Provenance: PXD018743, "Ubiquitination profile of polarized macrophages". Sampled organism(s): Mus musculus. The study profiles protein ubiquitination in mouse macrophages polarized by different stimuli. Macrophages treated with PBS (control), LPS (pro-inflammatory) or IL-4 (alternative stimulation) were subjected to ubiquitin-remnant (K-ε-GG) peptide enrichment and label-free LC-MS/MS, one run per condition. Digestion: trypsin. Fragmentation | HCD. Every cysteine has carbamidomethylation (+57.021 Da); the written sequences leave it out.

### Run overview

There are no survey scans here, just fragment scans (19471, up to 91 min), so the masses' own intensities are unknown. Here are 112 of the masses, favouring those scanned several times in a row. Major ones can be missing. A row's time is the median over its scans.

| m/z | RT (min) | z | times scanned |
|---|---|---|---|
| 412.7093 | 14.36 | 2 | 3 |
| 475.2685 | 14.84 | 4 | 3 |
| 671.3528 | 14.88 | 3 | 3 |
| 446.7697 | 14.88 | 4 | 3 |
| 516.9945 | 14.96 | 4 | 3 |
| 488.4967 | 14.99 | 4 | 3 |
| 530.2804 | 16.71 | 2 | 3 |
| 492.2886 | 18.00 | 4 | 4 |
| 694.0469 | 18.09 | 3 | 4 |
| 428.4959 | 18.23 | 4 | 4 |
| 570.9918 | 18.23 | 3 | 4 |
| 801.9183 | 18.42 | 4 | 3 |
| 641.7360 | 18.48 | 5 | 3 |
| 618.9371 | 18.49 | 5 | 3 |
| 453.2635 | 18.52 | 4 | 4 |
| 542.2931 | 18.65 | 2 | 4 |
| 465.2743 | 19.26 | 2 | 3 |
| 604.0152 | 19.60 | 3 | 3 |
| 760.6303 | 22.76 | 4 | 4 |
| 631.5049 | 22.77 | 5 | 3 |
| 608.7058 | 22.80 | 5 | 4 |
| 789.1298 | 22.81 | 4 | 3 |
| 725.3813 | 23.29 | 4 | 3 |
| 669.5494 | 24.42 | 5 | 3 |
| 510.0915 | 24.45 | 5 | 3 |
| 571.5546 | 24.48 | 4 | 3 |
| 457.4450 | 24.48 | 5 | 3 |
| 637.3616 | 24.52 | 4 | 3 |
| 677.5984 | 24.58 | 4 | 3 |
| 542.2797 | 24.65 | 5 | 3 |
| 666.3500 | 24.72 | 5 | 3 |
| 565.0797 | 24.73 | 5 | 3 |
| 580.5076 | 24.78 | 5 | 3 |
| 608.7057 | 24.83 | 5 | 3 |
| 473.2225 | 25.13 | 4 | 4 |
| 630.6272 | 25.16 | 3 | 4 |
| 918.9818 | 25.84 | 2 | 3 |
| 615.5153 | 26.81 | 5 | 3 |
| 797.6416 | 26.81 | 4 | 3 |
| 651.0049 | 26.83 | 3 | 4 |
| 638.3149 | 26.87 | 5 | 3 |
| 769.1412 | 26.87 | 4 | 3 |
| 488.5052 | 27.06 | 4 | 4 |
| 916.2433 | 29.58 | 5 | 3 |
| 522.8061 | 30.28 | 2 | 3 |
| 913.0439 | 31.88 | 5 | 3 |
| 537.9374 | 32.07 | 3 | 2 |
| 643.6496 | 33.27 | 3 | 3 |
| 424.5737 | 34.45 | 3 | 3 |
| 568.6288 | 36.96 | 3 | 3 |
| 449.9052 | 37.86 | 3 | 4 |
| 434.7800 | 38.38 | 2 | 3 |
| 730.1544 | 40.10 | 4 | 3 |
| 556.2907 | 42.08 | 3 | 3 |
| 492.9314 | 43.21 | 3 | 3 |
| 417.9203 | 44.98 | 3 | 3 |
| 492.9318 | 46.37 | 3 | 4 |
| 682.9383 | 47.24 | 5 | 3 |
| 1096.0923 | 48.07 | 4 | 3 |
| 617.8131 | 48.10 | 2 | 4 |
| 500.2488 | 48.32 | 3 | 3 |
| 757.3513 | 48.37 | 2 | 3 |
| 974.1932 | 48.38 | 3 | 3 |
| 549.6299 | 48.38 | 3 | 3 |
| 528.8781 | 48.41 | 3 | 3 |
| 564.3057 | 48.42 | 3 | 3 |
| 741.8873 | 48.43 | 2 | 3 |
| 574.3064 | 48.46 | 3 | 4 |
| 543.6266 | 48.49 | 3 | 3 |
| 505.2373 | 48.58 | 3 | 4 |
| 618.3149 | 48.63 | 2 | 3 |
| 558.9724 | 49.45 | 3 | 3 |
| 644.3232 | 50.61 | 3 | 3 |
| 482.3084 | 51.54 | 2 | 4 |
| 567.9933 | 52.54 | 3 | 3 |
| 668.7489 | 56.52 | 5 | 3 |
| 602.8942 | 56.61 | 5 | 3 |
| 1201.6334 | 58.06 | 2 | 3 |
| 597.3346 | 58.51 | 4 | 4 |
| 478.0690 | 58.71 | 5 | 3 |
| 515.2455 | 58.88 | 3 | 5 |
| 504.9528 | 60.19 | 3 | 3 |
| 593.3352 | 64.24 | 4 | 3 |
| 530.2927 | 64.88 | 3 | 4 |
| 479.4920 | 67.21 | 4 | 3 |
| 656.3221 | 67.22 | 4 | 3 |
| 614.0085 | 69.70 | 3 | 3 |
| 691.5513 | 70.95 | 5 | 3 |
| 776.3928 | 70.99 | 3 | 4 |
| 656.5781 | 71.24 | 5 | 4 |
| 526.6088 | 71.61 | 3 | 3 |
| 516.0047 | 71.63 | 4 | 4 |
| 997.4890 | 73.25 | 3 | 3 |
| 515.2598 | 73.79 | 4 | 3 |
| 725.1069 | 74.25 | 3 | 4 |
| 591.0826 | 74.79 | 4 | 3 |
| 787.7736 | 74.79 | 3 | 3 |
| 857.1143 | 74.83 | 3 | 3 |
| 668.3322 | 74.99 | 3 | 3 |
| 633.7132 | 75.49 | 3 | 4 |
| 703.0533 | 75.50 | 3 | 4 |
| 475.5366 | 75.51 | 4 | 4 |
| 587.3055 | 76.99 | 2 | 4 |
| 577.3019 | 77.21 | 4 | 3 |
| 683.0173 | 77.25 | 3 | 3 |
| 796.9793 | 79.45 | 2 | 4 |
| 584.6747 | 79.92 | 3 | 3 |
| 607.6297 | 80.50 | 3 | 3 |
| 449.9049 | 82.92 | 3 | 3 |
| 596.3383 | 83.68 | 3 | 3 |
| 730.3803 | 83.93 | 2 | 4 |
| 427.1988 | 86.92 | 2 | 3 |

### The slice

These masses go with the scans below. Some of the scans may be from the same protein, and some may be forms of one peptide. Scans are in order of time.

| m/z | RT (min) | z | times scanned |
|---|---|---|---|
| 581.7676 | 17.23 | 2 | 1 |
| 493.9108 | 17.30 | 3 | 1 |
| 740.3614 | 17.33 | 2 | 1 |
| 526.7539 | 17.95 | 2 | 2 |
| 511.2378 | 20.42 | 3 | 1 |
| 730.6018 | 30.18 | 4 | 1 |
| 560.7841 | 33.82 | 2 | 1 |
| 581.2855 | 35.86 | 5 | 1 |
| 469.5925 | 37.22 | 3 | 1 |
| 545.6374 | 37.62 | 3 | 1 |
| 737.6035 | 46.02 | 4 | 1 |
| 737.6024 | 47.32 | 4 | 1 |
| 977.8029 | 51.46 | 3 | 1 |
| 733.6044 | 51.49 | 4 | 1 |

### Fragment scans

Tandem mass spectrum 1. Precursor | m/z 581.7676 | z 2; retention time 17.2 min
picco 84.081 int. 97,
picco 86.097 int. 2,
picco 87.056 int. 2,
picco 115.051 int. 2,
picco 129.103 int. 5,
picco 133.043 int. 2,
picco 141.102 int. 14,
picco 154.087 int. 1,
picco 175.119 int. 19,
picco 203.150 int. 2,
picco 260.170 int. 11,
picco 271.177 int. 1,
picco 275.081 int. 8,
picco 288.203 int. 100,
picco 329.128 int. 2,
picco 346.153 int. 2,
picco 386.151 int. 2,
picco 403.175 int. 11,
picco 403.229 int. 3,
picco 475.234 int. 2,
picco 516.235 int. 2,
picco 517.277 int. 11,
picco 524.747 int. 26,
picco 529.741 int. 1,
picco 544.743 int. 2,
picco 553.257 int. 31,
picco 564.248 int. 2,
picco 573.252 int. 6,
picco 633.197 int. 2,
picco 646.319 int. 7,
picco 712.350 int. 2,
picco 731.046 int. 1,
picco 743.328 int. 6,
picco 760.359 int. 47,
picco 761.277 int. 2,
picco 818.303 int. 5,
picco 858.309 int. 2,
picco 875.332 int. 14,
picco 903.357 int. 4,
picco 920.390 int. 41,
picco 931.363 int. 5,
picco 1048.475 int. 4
Best hit: K[+114.0429]CNENDIR
ID confidence: very strong
Source protein: CUGBP Elav-like family member 2 (Celf2, Q9Z0H4)
Fragment annotation: 86.097: immonium L/I; 87.056: immonium N; 133.043: immonium C(cam); 175.119: y1; 271.177: y2-NH3; 275.081: internal-CN; 288.203: y2; 386.151: b2-NH3; 403.175: b2; 403.229: y3; 517.277: y4; 573.252: prec-NH3(2+); 646.319: y5; 743.328: y6-NH3; 760.359: y6; 858.309: b6-NH3; 875.332: b6; 903.357: y7-NH3; 920.390: y7

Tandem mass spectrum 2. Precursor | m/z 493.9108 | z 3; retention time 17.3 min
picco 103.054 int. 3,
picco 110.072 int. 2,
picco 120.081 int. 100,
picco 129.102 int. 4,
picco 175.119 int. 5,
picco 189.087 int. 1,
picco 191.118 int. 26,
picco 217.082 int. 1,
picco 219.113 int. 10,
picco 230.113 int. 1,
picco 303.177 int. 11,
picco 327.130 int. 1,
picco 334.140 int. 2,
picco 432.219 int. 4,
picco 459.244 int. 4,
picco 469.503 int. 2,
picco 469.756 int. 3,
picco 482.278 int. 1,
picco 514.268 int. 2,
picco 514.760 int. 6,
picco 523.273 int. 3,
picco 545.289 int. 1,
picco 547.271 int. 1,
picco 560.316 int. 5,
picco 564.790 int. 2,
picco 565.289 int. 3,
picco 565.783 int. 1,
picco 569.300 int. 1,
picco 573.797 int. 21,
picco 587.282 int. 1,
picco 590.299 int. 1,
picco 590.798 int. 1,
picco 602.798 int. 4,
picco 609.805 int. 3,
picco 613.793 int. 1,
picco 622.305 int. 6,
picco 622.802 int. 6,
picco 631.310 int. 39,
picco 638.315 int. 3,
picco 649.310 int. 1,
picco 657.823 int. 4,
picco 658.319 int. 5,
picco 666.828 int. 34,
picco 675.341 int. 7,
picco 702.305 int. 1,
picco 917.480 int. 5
Best hit: FADTQK[+114.0429]DKEQR
ID confidence: very strong
Source protein: CUGBP Elav-like family member 2 (Celf2, Q9Z0H4)
Fragment annotation: 120.081: immonium F; 175.119: y1; 189.087: internal-DT-CO; 191.118: a2; 217.082: internal-DT; 219.113: b2; 230.113: internal-TQ; 303.177: y2; 334.140: b3; 432.219: y3; 459.244: y6(2+); 514.268: y7-H2O(2+); 514.760: y7-NH3(2+); 523.273: y7(2+); 560.316: y4; 564.790: y8-H2O(2+); 565.289: y8-NH3(2+); 573.797: y8(2+); 587.282: internal-DTQK[+114.0429]; 622.305: y9-H2O(2+); 622.802: y9-NH3(2+); 631.310: y9(2+); 657.823: y10-H2O(2+); 658.319: y5-NH3; 666.828: y10(2+); 675.341: y5; 917.480: y6

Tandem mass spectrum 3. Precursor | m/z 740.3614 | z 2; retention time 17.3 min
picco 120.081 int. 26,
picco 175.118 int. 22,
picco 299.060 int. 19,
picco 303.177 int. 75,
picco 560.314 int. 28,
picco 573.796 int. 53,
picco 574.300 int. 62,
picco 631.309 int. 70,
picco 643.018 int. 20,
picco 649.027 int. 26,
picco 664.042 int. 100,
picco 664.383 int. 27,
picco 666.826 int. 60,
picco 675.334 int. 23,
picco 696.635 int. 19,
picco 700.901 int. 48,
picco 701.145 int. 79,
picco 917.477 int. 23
The same neutral mass as scan 2, in a different charge state and at about the same time. Recurring here: that scan's y1, y2, y4, y5, y6, y8(2+), y9(2+) and y10(2+).
Best hit: FADTQK[+114.0429]DKEQR
ID confidence: very strong
Source protein: CUGBP Elav-like family member 2 (Celf2, Q9Z0H4)
Fragment annotation: 120.081: immonium F; 175.118: y1; 303.177: y2; 560.314: y4; 573.796: y8(2+); 574.300: y8(2+) iso1; 631.309: y9(2+); 666.826: y10(2+); 675.334: y5; 917.477: y6

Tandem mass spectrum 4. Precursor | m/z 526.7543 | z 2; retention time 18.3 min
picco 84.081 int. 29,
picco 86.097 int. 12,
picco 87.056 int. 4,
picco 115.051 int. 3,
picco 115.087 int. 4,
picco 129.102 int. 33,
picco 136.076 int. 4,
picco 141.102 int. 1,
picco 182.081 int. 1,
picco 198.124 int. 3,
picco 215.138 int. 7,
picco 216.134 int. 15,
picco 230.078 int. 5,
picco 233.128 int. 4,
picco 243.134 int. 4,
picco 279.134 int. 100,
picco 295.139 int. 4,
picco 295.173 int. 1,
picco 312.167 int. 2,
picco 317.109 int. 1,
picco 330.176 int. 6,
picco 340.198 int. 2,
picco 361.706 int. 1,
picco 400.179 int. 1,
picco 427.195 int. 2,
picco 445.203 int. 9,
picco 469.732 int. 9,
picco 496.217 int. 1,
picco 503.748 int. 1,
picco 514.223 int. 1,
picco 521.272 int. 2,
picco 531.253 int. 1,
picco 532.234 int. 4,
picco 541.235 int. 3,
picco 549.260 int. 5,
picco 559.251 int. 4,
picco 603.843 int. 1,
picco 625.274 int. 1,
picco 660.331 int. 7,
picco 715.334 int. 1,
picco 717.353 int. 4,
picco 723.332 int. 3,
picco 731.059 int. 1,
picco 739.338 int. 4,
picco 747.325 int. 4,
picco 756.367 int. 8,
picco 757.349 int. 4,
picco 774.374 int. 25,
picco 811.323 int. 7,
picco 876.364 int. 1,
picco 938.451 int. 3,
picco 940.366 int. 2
Best hit: SKNDSK[+114.0429]PY
ID confidence: very strong
Source protein: CUGBP Elav-like family member 2 (Celf2, Q9Z0H4) (or a close relative)
Fragment annotation: 84.081: immonium K-NH3; 87.056: immonium N; 136.076: immonium Y; 182.081: y1; 198.124: b2-H2O; 216.134: b2; 230.078: internal-ND; 279.134: y2; 312.167: b3-H2O; 317.109: internal-NDS; 330.176: b3; 340.198: internal-K[+114.0429]P; 427.195: b4-H2O; 445.203: b4; 514.223: b5-H2O; 521.272: y3; 532.234: b5; 559.251: internal-NDSK[+114.0429]; 723.332: y5; 756.367: b6-H2O; 757.349: b6-NH3; 774.374: b6

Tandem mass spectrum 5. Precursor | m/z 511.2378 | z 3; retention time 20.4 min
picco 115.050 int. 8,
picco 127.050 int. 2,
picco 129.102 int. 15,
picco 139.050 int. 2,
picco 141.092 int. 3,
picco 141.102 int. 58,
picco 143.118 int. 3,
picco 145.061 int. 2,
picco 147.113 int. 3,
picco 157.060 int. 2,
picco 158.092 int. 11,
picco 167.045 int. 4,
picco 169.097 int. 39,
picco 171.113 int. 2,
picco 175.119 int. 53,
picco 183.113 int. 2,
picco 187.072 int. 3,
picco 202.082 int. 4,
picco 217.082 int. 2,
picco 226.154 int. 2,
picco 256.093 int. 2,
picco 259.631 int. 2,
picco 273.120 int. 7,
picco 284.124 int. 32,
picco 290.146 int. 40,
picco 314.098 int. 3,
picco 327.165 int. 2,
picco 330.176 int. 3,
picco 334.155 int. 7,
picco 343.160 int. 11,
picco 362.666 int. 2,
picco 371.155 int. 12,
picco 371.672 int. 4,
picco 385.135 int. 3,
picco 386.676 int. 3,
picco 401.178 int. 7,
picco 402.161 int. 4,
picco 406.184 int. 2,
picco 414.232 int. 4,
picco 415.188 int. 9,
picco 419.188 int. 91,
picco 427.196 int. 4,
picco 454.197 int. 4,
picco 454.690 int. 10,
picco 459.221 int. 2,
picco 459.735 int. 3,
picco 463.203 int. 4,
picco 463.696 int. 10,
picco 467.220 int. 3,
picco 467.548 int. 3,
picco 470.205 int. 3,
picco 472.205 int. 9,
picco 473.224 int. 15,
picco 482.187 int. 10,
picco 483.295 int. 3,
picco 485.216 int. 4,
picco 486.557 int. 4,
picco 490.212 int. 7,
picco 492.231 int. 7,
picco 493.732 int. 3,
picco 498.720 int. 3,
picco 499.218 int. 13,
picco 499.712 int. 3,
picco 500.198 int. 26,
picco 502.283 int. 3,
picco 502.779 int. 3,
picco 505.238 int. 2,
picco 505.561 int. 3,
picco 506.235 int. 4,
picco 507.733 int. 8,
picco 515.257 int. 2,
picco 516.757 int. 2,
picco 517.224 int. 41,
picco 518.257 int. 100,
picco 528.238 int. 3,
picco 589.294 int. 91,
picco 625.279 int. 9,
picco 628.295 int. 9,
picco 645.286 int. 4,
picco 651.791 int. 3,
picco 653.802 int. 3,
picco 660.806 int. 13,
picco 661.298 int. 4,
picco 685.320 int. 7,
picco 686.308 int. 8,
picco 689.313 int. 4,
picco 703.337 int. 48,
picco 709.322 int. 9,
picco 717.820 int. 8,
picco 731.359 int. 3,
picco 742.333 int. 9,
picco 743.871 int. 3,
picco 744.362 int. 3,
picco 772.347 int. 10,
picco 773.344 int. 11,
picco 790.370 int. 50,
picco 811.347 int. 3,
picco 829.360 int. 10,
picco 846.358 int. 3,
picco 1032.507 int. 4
Best hit: PADSEK[+114.0429]SNAVEDR
ID confidence: very strong
Source protein: CUGBP Elav-like family member 2 (Celf2, Q9Z0H4)
Fragment annotation: 141.102: a2; 143.118: internal-AV-CO; 158.092: y1-NH3; 169.097: b2; 171.113: internal-AV; 175.119: y1; 187.072: internal-AD; 202.082: internal-SN; 217.082: internal-SE; 259.631: y4(2+); 273.120: y2-NH3; 284.124: b3; 290.146: y2; 330.176: internal-K[+114.0429]S; 343.160: a4; 362.666: b6-H2O(2+); 371.155: b4; 371.672: b6(2+); 401.178: y3-H2O; 402.161: y3-NH3; 406.184: b7-H2O(2+); 415.188: b7(2+); 419.188: y3; 459.221: internal-SEK[+114.0429]; 463.203: b8-H2O(2+); 463.696: b8-NH3(2+); 472.205: b8(2+); 482.187: b5-H2O; 498.720: b9-H2O(2+); 499.218: b9-NH3(2+); 500.198: b5; 505.238: prec-H2O(3+); 505.561: prec-NH3(3+); 507.733: b9(2+); 515.257: internal-K[+114.0429]SNA; 516.757: y8(2+); 518.257: y4; 589.294: y5; 685.320: y6-H2O; 686.308: y6-NH3; 703.337: y6; 717.820: y12(2+); 742.333: b6; 773.344: y7-NH3; 790.370: y7; 1032.507: y8

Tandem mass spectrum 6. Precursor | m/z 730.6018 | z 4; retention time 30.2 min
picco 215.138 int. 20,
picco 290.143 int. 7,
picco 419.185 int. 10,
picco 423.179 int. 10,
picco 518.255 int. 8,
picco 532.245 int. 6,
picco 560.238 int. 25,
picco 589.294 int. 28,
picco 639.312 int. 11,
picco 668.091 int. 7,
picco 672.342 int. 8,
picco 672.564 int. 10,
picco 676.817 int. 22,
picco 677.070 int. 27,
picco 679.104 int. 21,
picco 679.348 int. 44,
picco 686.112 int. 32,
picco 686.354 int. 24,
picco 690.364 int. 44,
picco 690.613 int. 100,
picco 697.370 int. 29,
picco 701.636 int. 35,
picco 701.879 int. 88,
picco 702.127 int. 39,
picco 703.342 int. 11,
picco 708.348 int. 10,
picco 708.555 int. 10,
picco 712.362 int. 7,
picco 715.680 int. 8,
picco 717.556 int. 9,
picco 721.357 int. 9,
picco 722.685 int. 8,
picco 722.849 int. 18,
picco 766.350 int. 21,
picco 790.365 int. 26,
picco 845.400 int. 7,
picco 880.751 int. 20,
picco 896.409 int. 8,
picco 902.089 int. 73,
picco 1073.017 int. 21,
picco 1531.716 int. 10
Best hit: TLPGMHHPIQM[+15.9949]KPADSEK[+114.0429]SNAVEDR picked at isotope +1
ID confidence: moderate
Other possibilities: TLPGM[+15.9949]HHPIQMKPADSEK[+114.0429]SNAVEDR picked at isotope +1 - very weak
The doubt is over which residue is modified.
Source protein: CUGBP Elav-like family member 2 (Celf2, Q9Z0H4)
Fragment annotation, taking the likeliest candidate: 215.138: b2; 290.143: y2; 419.185: y3; 423.179: internal-PGMH; 518.255: y4; 560.238: internal-PGMHH; 589.294: y5; 676.817: y23(4+); 677.070: y23(4+) iso1; 703.342: y6; 715.680: y18(3+); 766.350: y13(2+); 790.365: y7; 902.089: y23(3+); 1073.017: y18(2+); 1531.716: y13

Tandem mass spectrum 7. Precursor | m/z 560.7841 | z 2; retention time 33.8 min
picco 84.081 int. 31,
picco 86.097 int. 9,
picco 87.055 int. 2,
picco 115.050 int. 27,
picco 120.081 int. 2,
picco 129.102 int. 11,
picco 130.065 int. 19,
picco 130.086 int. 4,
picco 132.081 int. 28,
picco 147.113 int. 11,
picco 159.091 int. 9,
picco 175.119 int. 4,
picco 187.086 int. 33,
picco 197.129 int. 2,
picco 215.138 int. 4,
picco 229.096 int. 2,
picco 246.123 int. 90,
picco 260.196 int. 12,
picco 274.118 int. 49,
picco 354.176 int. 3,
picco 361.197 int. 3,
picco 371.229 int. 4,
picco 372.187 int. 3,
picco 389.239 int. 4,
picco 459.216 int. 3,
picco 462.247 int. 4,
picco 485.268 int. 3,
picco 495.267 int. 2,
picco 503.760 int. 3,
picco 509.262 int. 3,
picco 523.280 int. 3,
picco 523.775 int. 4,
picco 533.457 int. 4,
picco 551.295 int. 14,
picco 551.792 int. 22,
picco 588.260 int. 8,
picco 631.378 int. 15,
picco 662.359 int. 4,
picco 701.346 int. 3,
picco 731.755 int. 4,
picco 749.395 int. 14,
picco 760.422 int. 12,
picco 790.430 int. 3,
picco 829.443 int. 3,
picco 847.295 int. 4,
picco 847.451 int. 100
Best hit: SWSEK[+114.0429]ELK
ID confidence: very strong
Source protein: CUGBP Elav-like family member 2 (Celf2, Q9Z0H4)
Fragment annotation: 84.081: immonium K-NH3; 86.097: immonium L/I; 129.102: y1-H2O; 130.086: y1-NH3; 147.113: y1; 159.091: immonium W; 246.123: a2; 260.196: y2; 274.118: b2; 354.176: internal-EK[+114.0429]-H2O; 371.229: y3-H2O; 372.187: internal-EK[+114.0429]; 389.239: y3; 459.216: internal-SEK[+114.0429]; 485.268: internal-K[+114.0429]EL; 588.260: internal-SEK[+114.0429]E; 631.378: y4; 760.422: y5; 829.443: y6-H2O; 847.451: y6

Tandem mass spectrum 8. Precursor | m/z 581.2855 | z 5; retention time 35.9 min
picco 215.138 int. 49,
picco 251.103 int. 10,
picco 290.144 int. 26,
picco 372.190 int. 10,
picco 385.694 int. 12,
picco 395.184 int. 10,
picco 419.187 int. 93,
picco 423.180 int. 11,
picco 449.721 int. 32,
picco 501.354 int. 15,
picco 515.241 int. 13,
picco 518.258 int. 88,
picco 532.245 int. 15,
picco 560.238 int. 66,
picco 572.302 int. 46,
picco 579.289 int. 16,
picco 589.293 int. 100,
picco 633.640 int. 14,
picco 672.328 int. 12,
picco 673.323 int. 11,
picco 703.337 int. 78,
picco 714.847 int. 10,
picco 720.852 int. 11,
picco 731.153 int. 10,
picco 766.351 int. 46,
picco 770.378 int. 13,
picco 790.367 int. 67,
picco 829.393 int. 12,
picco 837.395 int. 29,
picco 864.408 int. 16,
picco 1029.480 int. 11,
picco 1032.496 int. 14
Against scan 5, this peptide measures about 1370.70 Da heavier. The peaks in common include that scan's y2, y3, y4, y5, y6, y7 and y8.
Best hit: TLPGMHHPIQMKPADSEK[+114.0429]SNAVEDR
ID confidence: strong
Source protein: CUGBP Elav-like family member 2 (Celf2, Q9Z0H4)
Fragment annotation: 215.138: b2; 290.144: y2; 372.190: internal-EK[+114.0429]; 419.187: y3; 423.180: internal-PGMH; 518.258: y4; 560.238: internal-PGMHH; 589.293: y5; 703.337: y6; 766.351: y13(2+); 790.367: y7; 864.408: y22(3+); 1032.496: y8

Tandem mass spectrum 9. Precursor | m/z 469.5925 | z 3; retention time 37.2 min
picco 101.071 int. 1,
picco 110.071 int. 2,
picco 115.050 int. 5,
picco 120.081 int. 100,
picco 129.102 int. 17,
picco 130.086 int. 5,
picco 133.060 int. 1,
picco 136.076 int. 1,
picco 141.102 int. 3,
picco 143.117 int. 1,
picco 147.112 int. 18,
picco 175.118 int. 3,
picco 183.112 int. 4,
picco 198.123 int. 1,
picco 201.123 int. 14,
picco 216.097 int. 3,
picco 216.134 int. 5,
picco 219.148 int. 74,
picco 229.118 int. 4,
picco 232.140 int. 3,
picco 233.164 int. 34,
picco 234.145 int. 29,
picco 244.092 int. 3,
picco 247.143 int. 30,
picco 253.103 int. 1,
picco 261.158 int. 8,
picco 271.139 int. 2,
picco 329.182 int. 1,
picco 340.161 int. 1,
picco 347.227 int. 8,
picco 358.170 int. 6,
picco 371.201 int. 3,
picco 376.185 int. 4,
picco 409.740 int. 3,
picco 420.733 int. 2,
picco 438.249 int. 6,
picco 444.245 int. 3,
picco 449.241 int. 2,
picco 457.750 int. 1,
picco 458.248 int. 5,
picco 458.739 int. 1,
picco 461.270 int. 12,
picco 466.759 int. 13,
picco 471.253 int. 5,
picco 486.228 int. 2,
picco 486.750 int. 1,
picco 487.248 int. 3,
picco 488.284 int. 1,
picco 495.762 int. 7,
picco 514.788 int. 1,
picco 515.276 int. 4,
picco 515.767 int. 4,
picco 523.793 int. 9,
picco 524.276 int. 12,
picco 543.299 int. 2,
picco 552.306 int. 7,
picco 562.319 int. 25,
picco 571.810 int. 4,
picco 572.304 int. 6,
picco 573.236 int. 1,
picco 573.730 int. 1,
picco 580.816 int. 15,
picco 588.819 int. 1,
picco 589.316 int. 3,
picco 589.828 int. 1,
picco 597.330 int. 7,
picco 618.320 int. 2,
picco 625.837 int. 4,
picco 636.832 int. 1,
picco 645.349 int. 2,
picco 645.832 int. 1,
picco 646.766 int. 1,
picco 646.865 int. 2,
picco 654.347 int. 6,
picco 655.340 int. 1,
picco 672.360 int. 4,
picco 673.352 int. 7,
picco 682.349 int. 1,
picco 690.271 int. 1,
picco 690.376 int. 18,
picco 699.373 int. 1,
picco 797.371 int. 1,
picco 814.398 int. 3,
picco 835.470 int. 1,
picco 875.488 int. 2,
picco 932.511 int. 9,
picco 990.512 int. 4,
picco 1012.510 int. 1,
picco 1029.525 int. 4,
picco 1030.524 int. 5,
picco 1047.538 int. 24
Best hit: VFIDK[+114.0429]QTNLSK
ID confidence: very strong
Source protein: CUGBP Elav-like family member 2 (Celf2, Q9Z0H4) (or a close relative)
Fragment annotation: 101.071: immonium Q; 120.081: immonium F; 129.102: y1-H2O; 130.086: y1-NH3; 147.112: y1; 183.112: internal-LS-H2O; 201.123: internal-LS; 216.097: internal-TN; 216.134: y2-H2O; 219.148: a2; 229.118: internal-ID; 233.164: internal-FI-CO; 234.145: y2; 247.143: b2; 261.158: internal-FI; 329.182: internal-TNL; 347.227: y3; 358.170: internal-DK[+114.0429]; 371.201: internal-K[+114.0429]Q; 376.185: internal-FID; 444.245: y4-NH3; 457.750: y7-H2O(2+); 458.248: y7-NH3(2+); 461.270: y4; 466.759: y7(2+); 471.253: internal-IDK[+114.0429]; 486.228: internal-DK[+114.0429]Q; 524.276: y8(2+); 562.319: y5; 571.810: y9-H2O(2+); 572.304: y9-NH3(2+); 580.816: y9(2+); 618.320: internal-FIDK[+114.0429]; 645.349: y10-H2O(2+); 645.832: y10-NH3(2+); 654.347: y10(2+); 672.360: y6-H2O; 673.352: y6-NH3; 690.376: y6; 699.373: b5-H2O; 932.511: y7; 1029.525: y8-H2O; 1047.538: y8

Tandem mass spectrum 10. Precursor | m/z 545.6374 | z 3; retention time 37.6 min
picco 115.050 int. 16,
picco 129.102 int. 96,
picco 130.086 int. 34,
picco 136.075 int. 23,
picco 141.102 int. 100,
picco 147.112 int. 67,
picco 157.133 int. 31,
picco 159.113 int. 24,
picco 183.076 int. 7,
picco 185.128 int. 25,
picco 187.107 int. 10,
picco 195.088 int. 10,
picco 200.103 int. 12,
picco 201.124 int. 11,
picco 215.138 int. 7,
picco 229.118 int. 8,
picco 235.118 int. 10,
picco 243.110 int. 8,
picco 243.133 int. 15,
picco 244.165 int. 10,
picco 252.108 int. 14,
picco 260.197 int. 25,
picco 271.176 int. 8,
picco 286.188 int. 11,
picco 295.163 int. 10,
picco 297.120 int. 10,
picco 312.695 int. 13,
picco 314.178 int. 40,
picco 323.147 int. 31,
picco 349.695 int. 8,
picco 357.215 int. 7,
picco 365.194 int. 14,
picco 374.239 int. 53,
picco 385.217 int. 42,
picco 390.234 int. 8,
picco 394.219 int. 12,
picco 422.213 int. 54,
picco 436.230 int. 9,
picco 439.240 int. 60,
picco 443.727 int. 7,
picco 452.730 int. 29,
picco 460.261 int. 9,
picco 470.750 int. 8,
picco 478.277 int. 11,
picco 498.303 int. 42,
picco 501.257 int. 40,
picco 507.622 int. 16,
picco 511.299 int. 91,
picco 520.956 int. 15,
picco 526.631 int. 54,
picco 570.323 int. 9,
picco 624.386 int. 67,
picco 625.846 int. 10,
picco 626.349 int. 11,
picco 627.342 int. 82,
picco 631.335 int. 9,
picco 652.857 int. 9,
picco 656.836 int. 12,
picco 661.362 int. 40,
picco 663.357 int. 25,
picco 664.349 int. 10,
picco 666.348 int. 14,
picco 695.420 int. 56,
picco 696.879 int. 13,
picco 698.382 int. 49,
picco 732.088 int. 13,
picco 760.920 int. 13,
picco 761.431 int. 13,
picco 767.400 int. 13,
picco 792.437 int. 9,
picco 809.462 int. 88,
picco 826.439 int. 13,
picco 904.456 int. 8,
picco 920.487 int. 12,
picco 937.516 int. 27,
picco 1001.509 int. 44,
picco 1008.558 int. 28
Best hit: K[+114.0429]AALEAQNALHNIK
ID confidence: very strong
Source protein: CUGBP Elav-like family member 2 (Celf2, Q9Z0H4)
Fragment annotation: 129.102: y1-H2O; 130.086: y1-NH3; 147.112: y1; 157.133: internal-AL-CO; 185.128: internal-AL; 200.103: internal-AQ; 215.138: internal-LE-CO; 243.110: internal-QN; 243.133: internal-LE; 252.108: internal-HN; 260.197: y2; 286.188: a2; 312.695: y5(2+); 314.178: b2; 349.695: b6(2+); 357.215: y3-NH3; 365.194: internal-LHN; 374.239: y3; 385.217: b3; 436.230: internal-NALH; 470.750: b8(2+); 478.277: internal-LHNI; 498.303: b4; 511.299: y4; 624.386: y5; 625.846: y11(2+); 626.349: y11(2+) iso1; 627.342: b5; 631.335: b11(2+); 652.857: y12-NH3(2+); 661.362: y12(2+); 695.420: y6; 696.879: y13(2+); 698.382: b6; 792.437: y7-NH3; 809.462: y7; 826.439: b7; 920.487: y8-NH3; 937.516: y8; 1008.558: y9

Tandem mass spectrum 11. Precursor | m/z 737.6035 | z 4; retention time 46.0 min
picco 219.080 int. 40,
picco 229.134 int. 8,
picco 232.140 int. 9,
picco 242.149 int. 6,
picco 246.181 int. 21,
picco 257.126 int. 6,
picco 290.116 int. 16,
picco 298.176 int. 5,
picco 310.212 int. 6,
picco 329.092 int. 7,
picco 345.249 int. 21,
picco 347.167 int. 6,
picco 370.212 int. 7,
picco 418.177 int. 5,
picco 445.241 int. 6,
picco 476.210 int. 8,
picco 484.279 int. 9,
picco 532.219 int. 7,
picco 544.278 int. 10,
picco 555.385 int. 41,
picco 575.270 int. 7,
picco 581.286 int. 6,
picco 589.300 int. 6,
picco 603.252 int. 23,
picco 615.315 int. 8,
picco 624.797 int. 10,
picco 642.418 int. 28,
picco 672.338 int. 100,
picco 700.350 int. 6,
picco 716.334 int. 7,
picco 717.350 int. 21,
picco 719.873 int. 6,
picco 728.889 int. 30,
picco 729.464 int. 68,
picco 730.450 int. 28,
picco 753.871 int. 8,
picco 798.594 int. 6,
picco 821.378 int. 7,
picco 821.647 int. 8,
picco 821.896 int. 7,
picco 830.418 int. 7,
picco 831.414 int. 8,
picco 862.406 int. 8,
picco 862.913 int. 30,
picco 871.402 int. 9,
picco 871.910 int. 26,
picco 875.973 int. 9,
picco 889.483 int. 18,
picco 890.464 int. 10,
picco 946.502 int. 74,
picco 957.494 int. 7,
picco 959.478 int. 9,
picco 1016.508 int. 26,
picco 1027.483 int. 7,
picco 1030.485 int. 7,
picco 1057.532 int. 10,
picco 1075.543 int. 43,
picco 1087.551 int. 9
Best hit: AM[+15.9949]AQNAIK[+114.0429]AMHQSQTMEGCSSPIVVK
ID confidence: very strong
Source protein: CUGBP Elav-like family member 2 (Celf2, Q9Z0H4)
Fragment annotation: 219.080: b2; 246.181: y2; 290.116: b3; 298.176: internal-SPI; 310.212: internal-PIV; 345.249: y3; 418.177: b4; 445.241: y8(2+); 532.219: b5; 555.385: y5; 581.286: b15(3+); 603.252: b6; 642.418: y6; 716.334: b7; 729.464: y7; 862.406: b15-H2O(2+); 871.402: b15(2+); 889.483: y8; 946.502: y9; 1057.532: y10-H2O; 1075.543: y10

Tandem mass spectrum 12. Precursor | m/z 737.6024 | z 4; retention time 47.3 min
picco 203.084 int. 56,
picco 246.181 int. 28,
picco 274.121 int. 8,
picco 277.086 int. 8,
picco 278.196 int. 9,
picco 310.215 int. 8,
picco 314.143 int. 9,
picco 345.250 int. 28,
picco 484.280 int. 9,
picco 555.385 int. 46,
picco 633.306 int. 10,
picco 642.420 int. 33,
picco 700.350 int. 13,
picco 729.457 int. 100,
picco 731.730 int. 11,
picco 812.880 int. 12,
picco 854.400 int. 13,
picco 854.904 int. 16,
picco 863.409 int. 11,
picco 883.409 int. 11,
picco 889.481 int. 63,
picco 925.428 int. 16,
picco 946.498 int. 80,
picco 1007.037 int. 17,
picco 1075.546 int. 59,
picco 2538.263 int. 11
Same precursor as scan 11. A modification may sit on another residue here, which would move the fragments between the two sites. Recurring here: that scan's y2, y3, y5, y6, y7, y8, y9 and y10.
Best hit: AMAQNAIK[+114.0429]AMHQSQTM[+15.9949]EGCSSPIVVK
ID confidence: moderate
Other possibilities: AMAQNAIK[+114.0429]AM[+15.9949]HQSQTMEGCSSPIVVK - very weak
The doubt is over which residue is modified.
Source protein: CUGBP Elav-like family member 2 (Celf2, Q9Z0H4)
Fragment annotation, taking the likeliest candidate: 203.084: b2; 246.181: y2; 274.121: b3; 277.086: internal-M[+15.9949]E; 278.196: y5(2+); 314.143: internal-AQN; 345.250: y3; 555.385: y5; 642.420: y6; 700.350: b7; 729.457: y7; 812.880: b14(2+); 854.400: b15-H2O(2+); 854.904: b15-NH3(2+); 863.409: b15(2+); 889.481: y8; 946.498: y9; 1075.546: y10

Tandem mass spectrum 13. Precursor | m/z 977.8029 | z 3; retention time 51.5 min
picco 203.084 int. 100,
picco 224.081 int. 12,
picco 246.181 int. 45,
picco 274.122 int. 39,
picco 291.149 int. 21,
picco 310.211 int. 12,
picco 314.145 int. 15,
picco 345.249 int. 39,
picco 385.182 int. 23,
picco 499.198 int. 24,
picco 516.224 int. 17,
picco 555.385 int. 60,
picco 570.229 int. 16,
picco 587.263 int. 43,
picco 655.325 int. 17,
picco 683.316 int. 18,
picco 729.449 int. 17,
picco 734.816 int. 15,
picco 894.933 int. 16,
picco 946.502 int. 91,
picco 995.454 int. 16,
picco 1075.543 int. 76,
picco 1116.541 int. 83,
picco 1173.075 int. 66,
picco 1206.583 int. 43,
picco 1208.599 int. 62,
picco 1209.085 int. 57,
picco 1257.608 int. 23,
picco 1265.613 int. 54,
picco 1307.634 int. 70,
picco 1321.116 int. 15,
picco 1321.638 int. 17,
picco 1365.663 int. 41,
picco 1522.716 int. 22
Against scan 11, the neutral mass is about 16.00 Da lighter. Shared peaks include scan 11's y2, y3, y5, y7, y9 and y10. Moved by the same mass: that scan's b2 to 203.084, b3 to 274.122, b5 to 516.224, b6 to 587.263.
Best hit: AMAQNAIK[+114.0429]AMHQSQTMEGCSSPIVVK
ID confidence: very strong
Source protein: CUGBP Elav-like family member 2 (Celf2, Q9Z0H4)
Fragment annotation: 203.084: b2; 246.181: y2; 274.122: b3; 310.211: internal-PIV; 314.145: internal-AQN; 345.249: y3; 385.182: internal-AQNA; 499.198: b5-NH3; 516.224: b5; 555.385: y5; 570.229: b6-NH3; 587.263: b6; 683.316: b7-NH3; 729.449: y7; 946.502: y9; 995.454: y18(2+); 1075.543: y10; 1116.541: y19(2+); 1173.075: y20(2+); 1206.583: y11; 1208.599: y21(2+); 1265.613: y22(2+); 1307.634: y12; 1321.116: y23-NH3(2+); 1522.716: y14

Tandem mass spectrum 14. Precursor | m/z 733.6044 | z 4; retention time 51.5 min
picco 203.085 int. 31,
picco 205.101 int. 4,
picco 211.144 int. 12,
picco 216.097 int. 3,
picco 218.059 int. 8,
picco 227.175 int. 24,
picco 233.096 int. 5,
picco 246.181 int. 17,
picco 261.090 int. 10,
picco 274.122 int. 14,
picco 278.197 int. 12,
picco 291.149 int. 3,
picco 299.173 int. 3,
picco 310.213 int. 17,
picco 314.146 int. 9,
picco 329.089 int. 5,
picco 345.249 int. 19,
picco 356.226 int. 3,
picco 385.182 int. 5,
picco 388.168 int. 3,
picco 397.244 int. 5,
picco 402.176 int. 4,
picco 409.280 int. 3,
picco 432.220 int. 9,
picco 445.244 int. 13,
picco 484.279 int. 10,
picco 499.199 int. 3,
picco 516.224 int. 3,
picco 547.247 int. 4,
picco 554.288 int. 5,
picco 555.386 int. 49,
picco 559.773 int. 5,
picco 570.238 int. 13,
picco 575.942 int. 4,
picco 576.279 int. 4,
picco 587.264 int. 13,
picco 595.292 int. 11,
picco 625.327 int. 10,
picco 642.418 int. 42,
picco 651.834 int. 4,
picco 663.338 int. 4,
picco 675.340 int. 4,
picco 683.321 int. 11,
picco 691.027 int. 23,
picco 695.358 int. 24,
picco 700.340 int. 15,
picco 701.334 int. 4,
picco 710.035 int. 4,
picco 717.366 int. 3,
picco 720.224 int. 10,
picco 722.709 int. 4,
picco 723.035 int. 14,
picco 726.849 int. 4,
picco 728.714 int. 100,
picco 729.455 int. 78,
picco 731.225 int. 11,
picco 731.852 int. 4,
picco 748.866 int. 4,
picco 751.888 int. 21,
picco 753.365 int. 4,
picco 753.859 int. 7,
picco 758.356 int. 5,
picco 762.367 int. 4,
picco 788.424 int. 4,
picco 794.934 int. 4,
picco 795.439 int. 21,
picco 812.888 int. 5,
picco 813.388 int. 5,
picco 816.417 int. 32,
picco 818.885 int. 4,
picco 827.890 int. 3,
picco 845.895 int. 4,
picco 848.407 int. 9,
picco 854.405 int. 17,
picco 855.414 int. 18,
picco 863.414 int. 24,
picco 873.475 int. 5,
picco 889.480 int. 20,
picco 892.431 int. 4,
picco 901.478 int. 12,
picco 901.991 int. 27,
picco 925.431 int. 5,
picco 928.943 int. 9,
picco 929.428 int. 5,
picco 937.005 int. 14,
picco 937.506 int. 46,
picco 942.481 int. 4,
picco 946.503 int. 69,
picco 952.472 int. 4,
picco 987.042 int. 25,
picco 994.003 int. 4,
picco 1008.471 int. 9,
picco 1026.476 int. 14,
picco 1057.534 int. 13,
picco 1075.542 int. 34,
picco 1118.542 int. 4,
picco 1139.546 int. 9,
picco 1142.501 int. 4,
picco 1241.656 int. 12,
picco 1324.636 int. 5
Same neutral mass as scan 13, at another charge and at about the same time. Recurring here: scan 13's b5, b6, y2, y3, y5, y7, y9 and y10.
Best hit: AMAQNAIK[+114.0429]AMHQSQTMEGCSSPIVVK
ID confidence: very strong
Source protein: CUGBP Elav-like family member 2 (Celf2, Q9Z0H4)
Fragment annotation: 203.085: b2; 205.101: internal-TM-CO; 211.144: internal-PI; 216.097: internal-QS; 218.059: internal-GC; 233.096: internal-TM; 246.181: y2; 261.090: internal-ME; 274.122: b3; 278.197: y5(2+); 299.173: internal-NAI; 310.213: internal-PIV; 314.146: internal-AQN; 345.249: y3; 356.226: y7-H2O(2+); 385.182: internal-AQNA; 397.244: internal-SPIV; 402.176: b4; 409.280: internal-PIVV; 445.244: y8(2+); 499.199: b5-NH3; 516.224: b5; 555.386: y5; 570.238: b6-NH3; 575.942: b15(3+); 576.279: b15(3+) iso1; 587.264: b6; 642.418: y6; 683.321: b7-NH3; 700.340: b7; 729.455: y7; 748.866: b13(2+); 812.888: b14(2+); 813.388: b14(2+) iso1; 854.405: b15-H2O(2+); 863.414: b15(2+); 889.480: y8; 942.481: b8; 946.503: y9; 1057.534: y10-H2O; 1075.542: y10

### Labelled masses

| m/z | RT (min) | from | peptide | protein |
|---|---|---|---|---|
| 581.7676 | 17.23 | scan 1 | K[+114.0429]CNENDIR | Celf2 |
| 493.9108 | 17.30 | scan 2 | FADTQK[+114.0429]DKEQR | Celf2 |
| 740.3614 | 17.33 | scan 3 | FADTQK[+114.0429]DKEQR | Celf2 |
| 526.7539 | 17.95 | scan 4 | SKNDSK[+114.0429]PY | Celf2 (or a close relative) |
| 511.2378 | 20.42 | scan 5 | PADSEK[+114.0429]SNAVEDR | Celf2 |
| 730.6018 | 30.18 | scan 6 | TLPGMHHPIQM[+15.9949]KPADSEK[+114.0429]SNAVEDR picked at isotope +1 (site uncertain) | Celf2 |
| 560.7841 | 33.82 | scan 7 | SWSEK[+114.0429]ELK | Celf2 |
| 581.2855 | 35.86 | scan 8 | TLPGMHHPIQMKPADSEK[+114.0429]SNAVEDR | Celf2 |
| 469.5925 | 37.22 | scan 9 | VFIDK[+114.0429]QTNLSK | Celf2 (or a close relative) |
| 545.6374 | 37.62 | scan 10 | K[+114.0429]AALEAQNALHNIK | Celf2 |
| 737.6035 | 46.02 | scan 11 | AM[+15.9949]AQNAIK[+114.0429]AMHQSQTMEGCSSPIVVK | Celf2 |
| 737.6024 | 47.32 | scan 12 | AMAQNAIK[+114.0429]AMHQSQTM[+15.9949]EGCSSPIVVK (site uncertain) | Celf2 |
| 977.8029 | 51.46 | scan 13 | AMAQNAIK[+114.0429]AMHQSQTMEGCSSPIVVK | Celf2 |
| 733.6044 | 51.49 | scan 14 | AMAQNAIK[+114.0429]AMHQSQTMEGCSSPIVVK | Celf2 |

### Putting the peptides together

- Scans 1, 2, 3, 4, 5, 6, 7, 8, 9, 10, 11, 12, 13 and 14: 9 peptides of CUGBP Elav-like family member 2 (Celf2, Q9Z0H4). These scans cover residues 50-57, 94-132, 142-149, 183-219, 454-464 and 501-508 of its 508 residues. 2 of the peptides could also come from a close relative.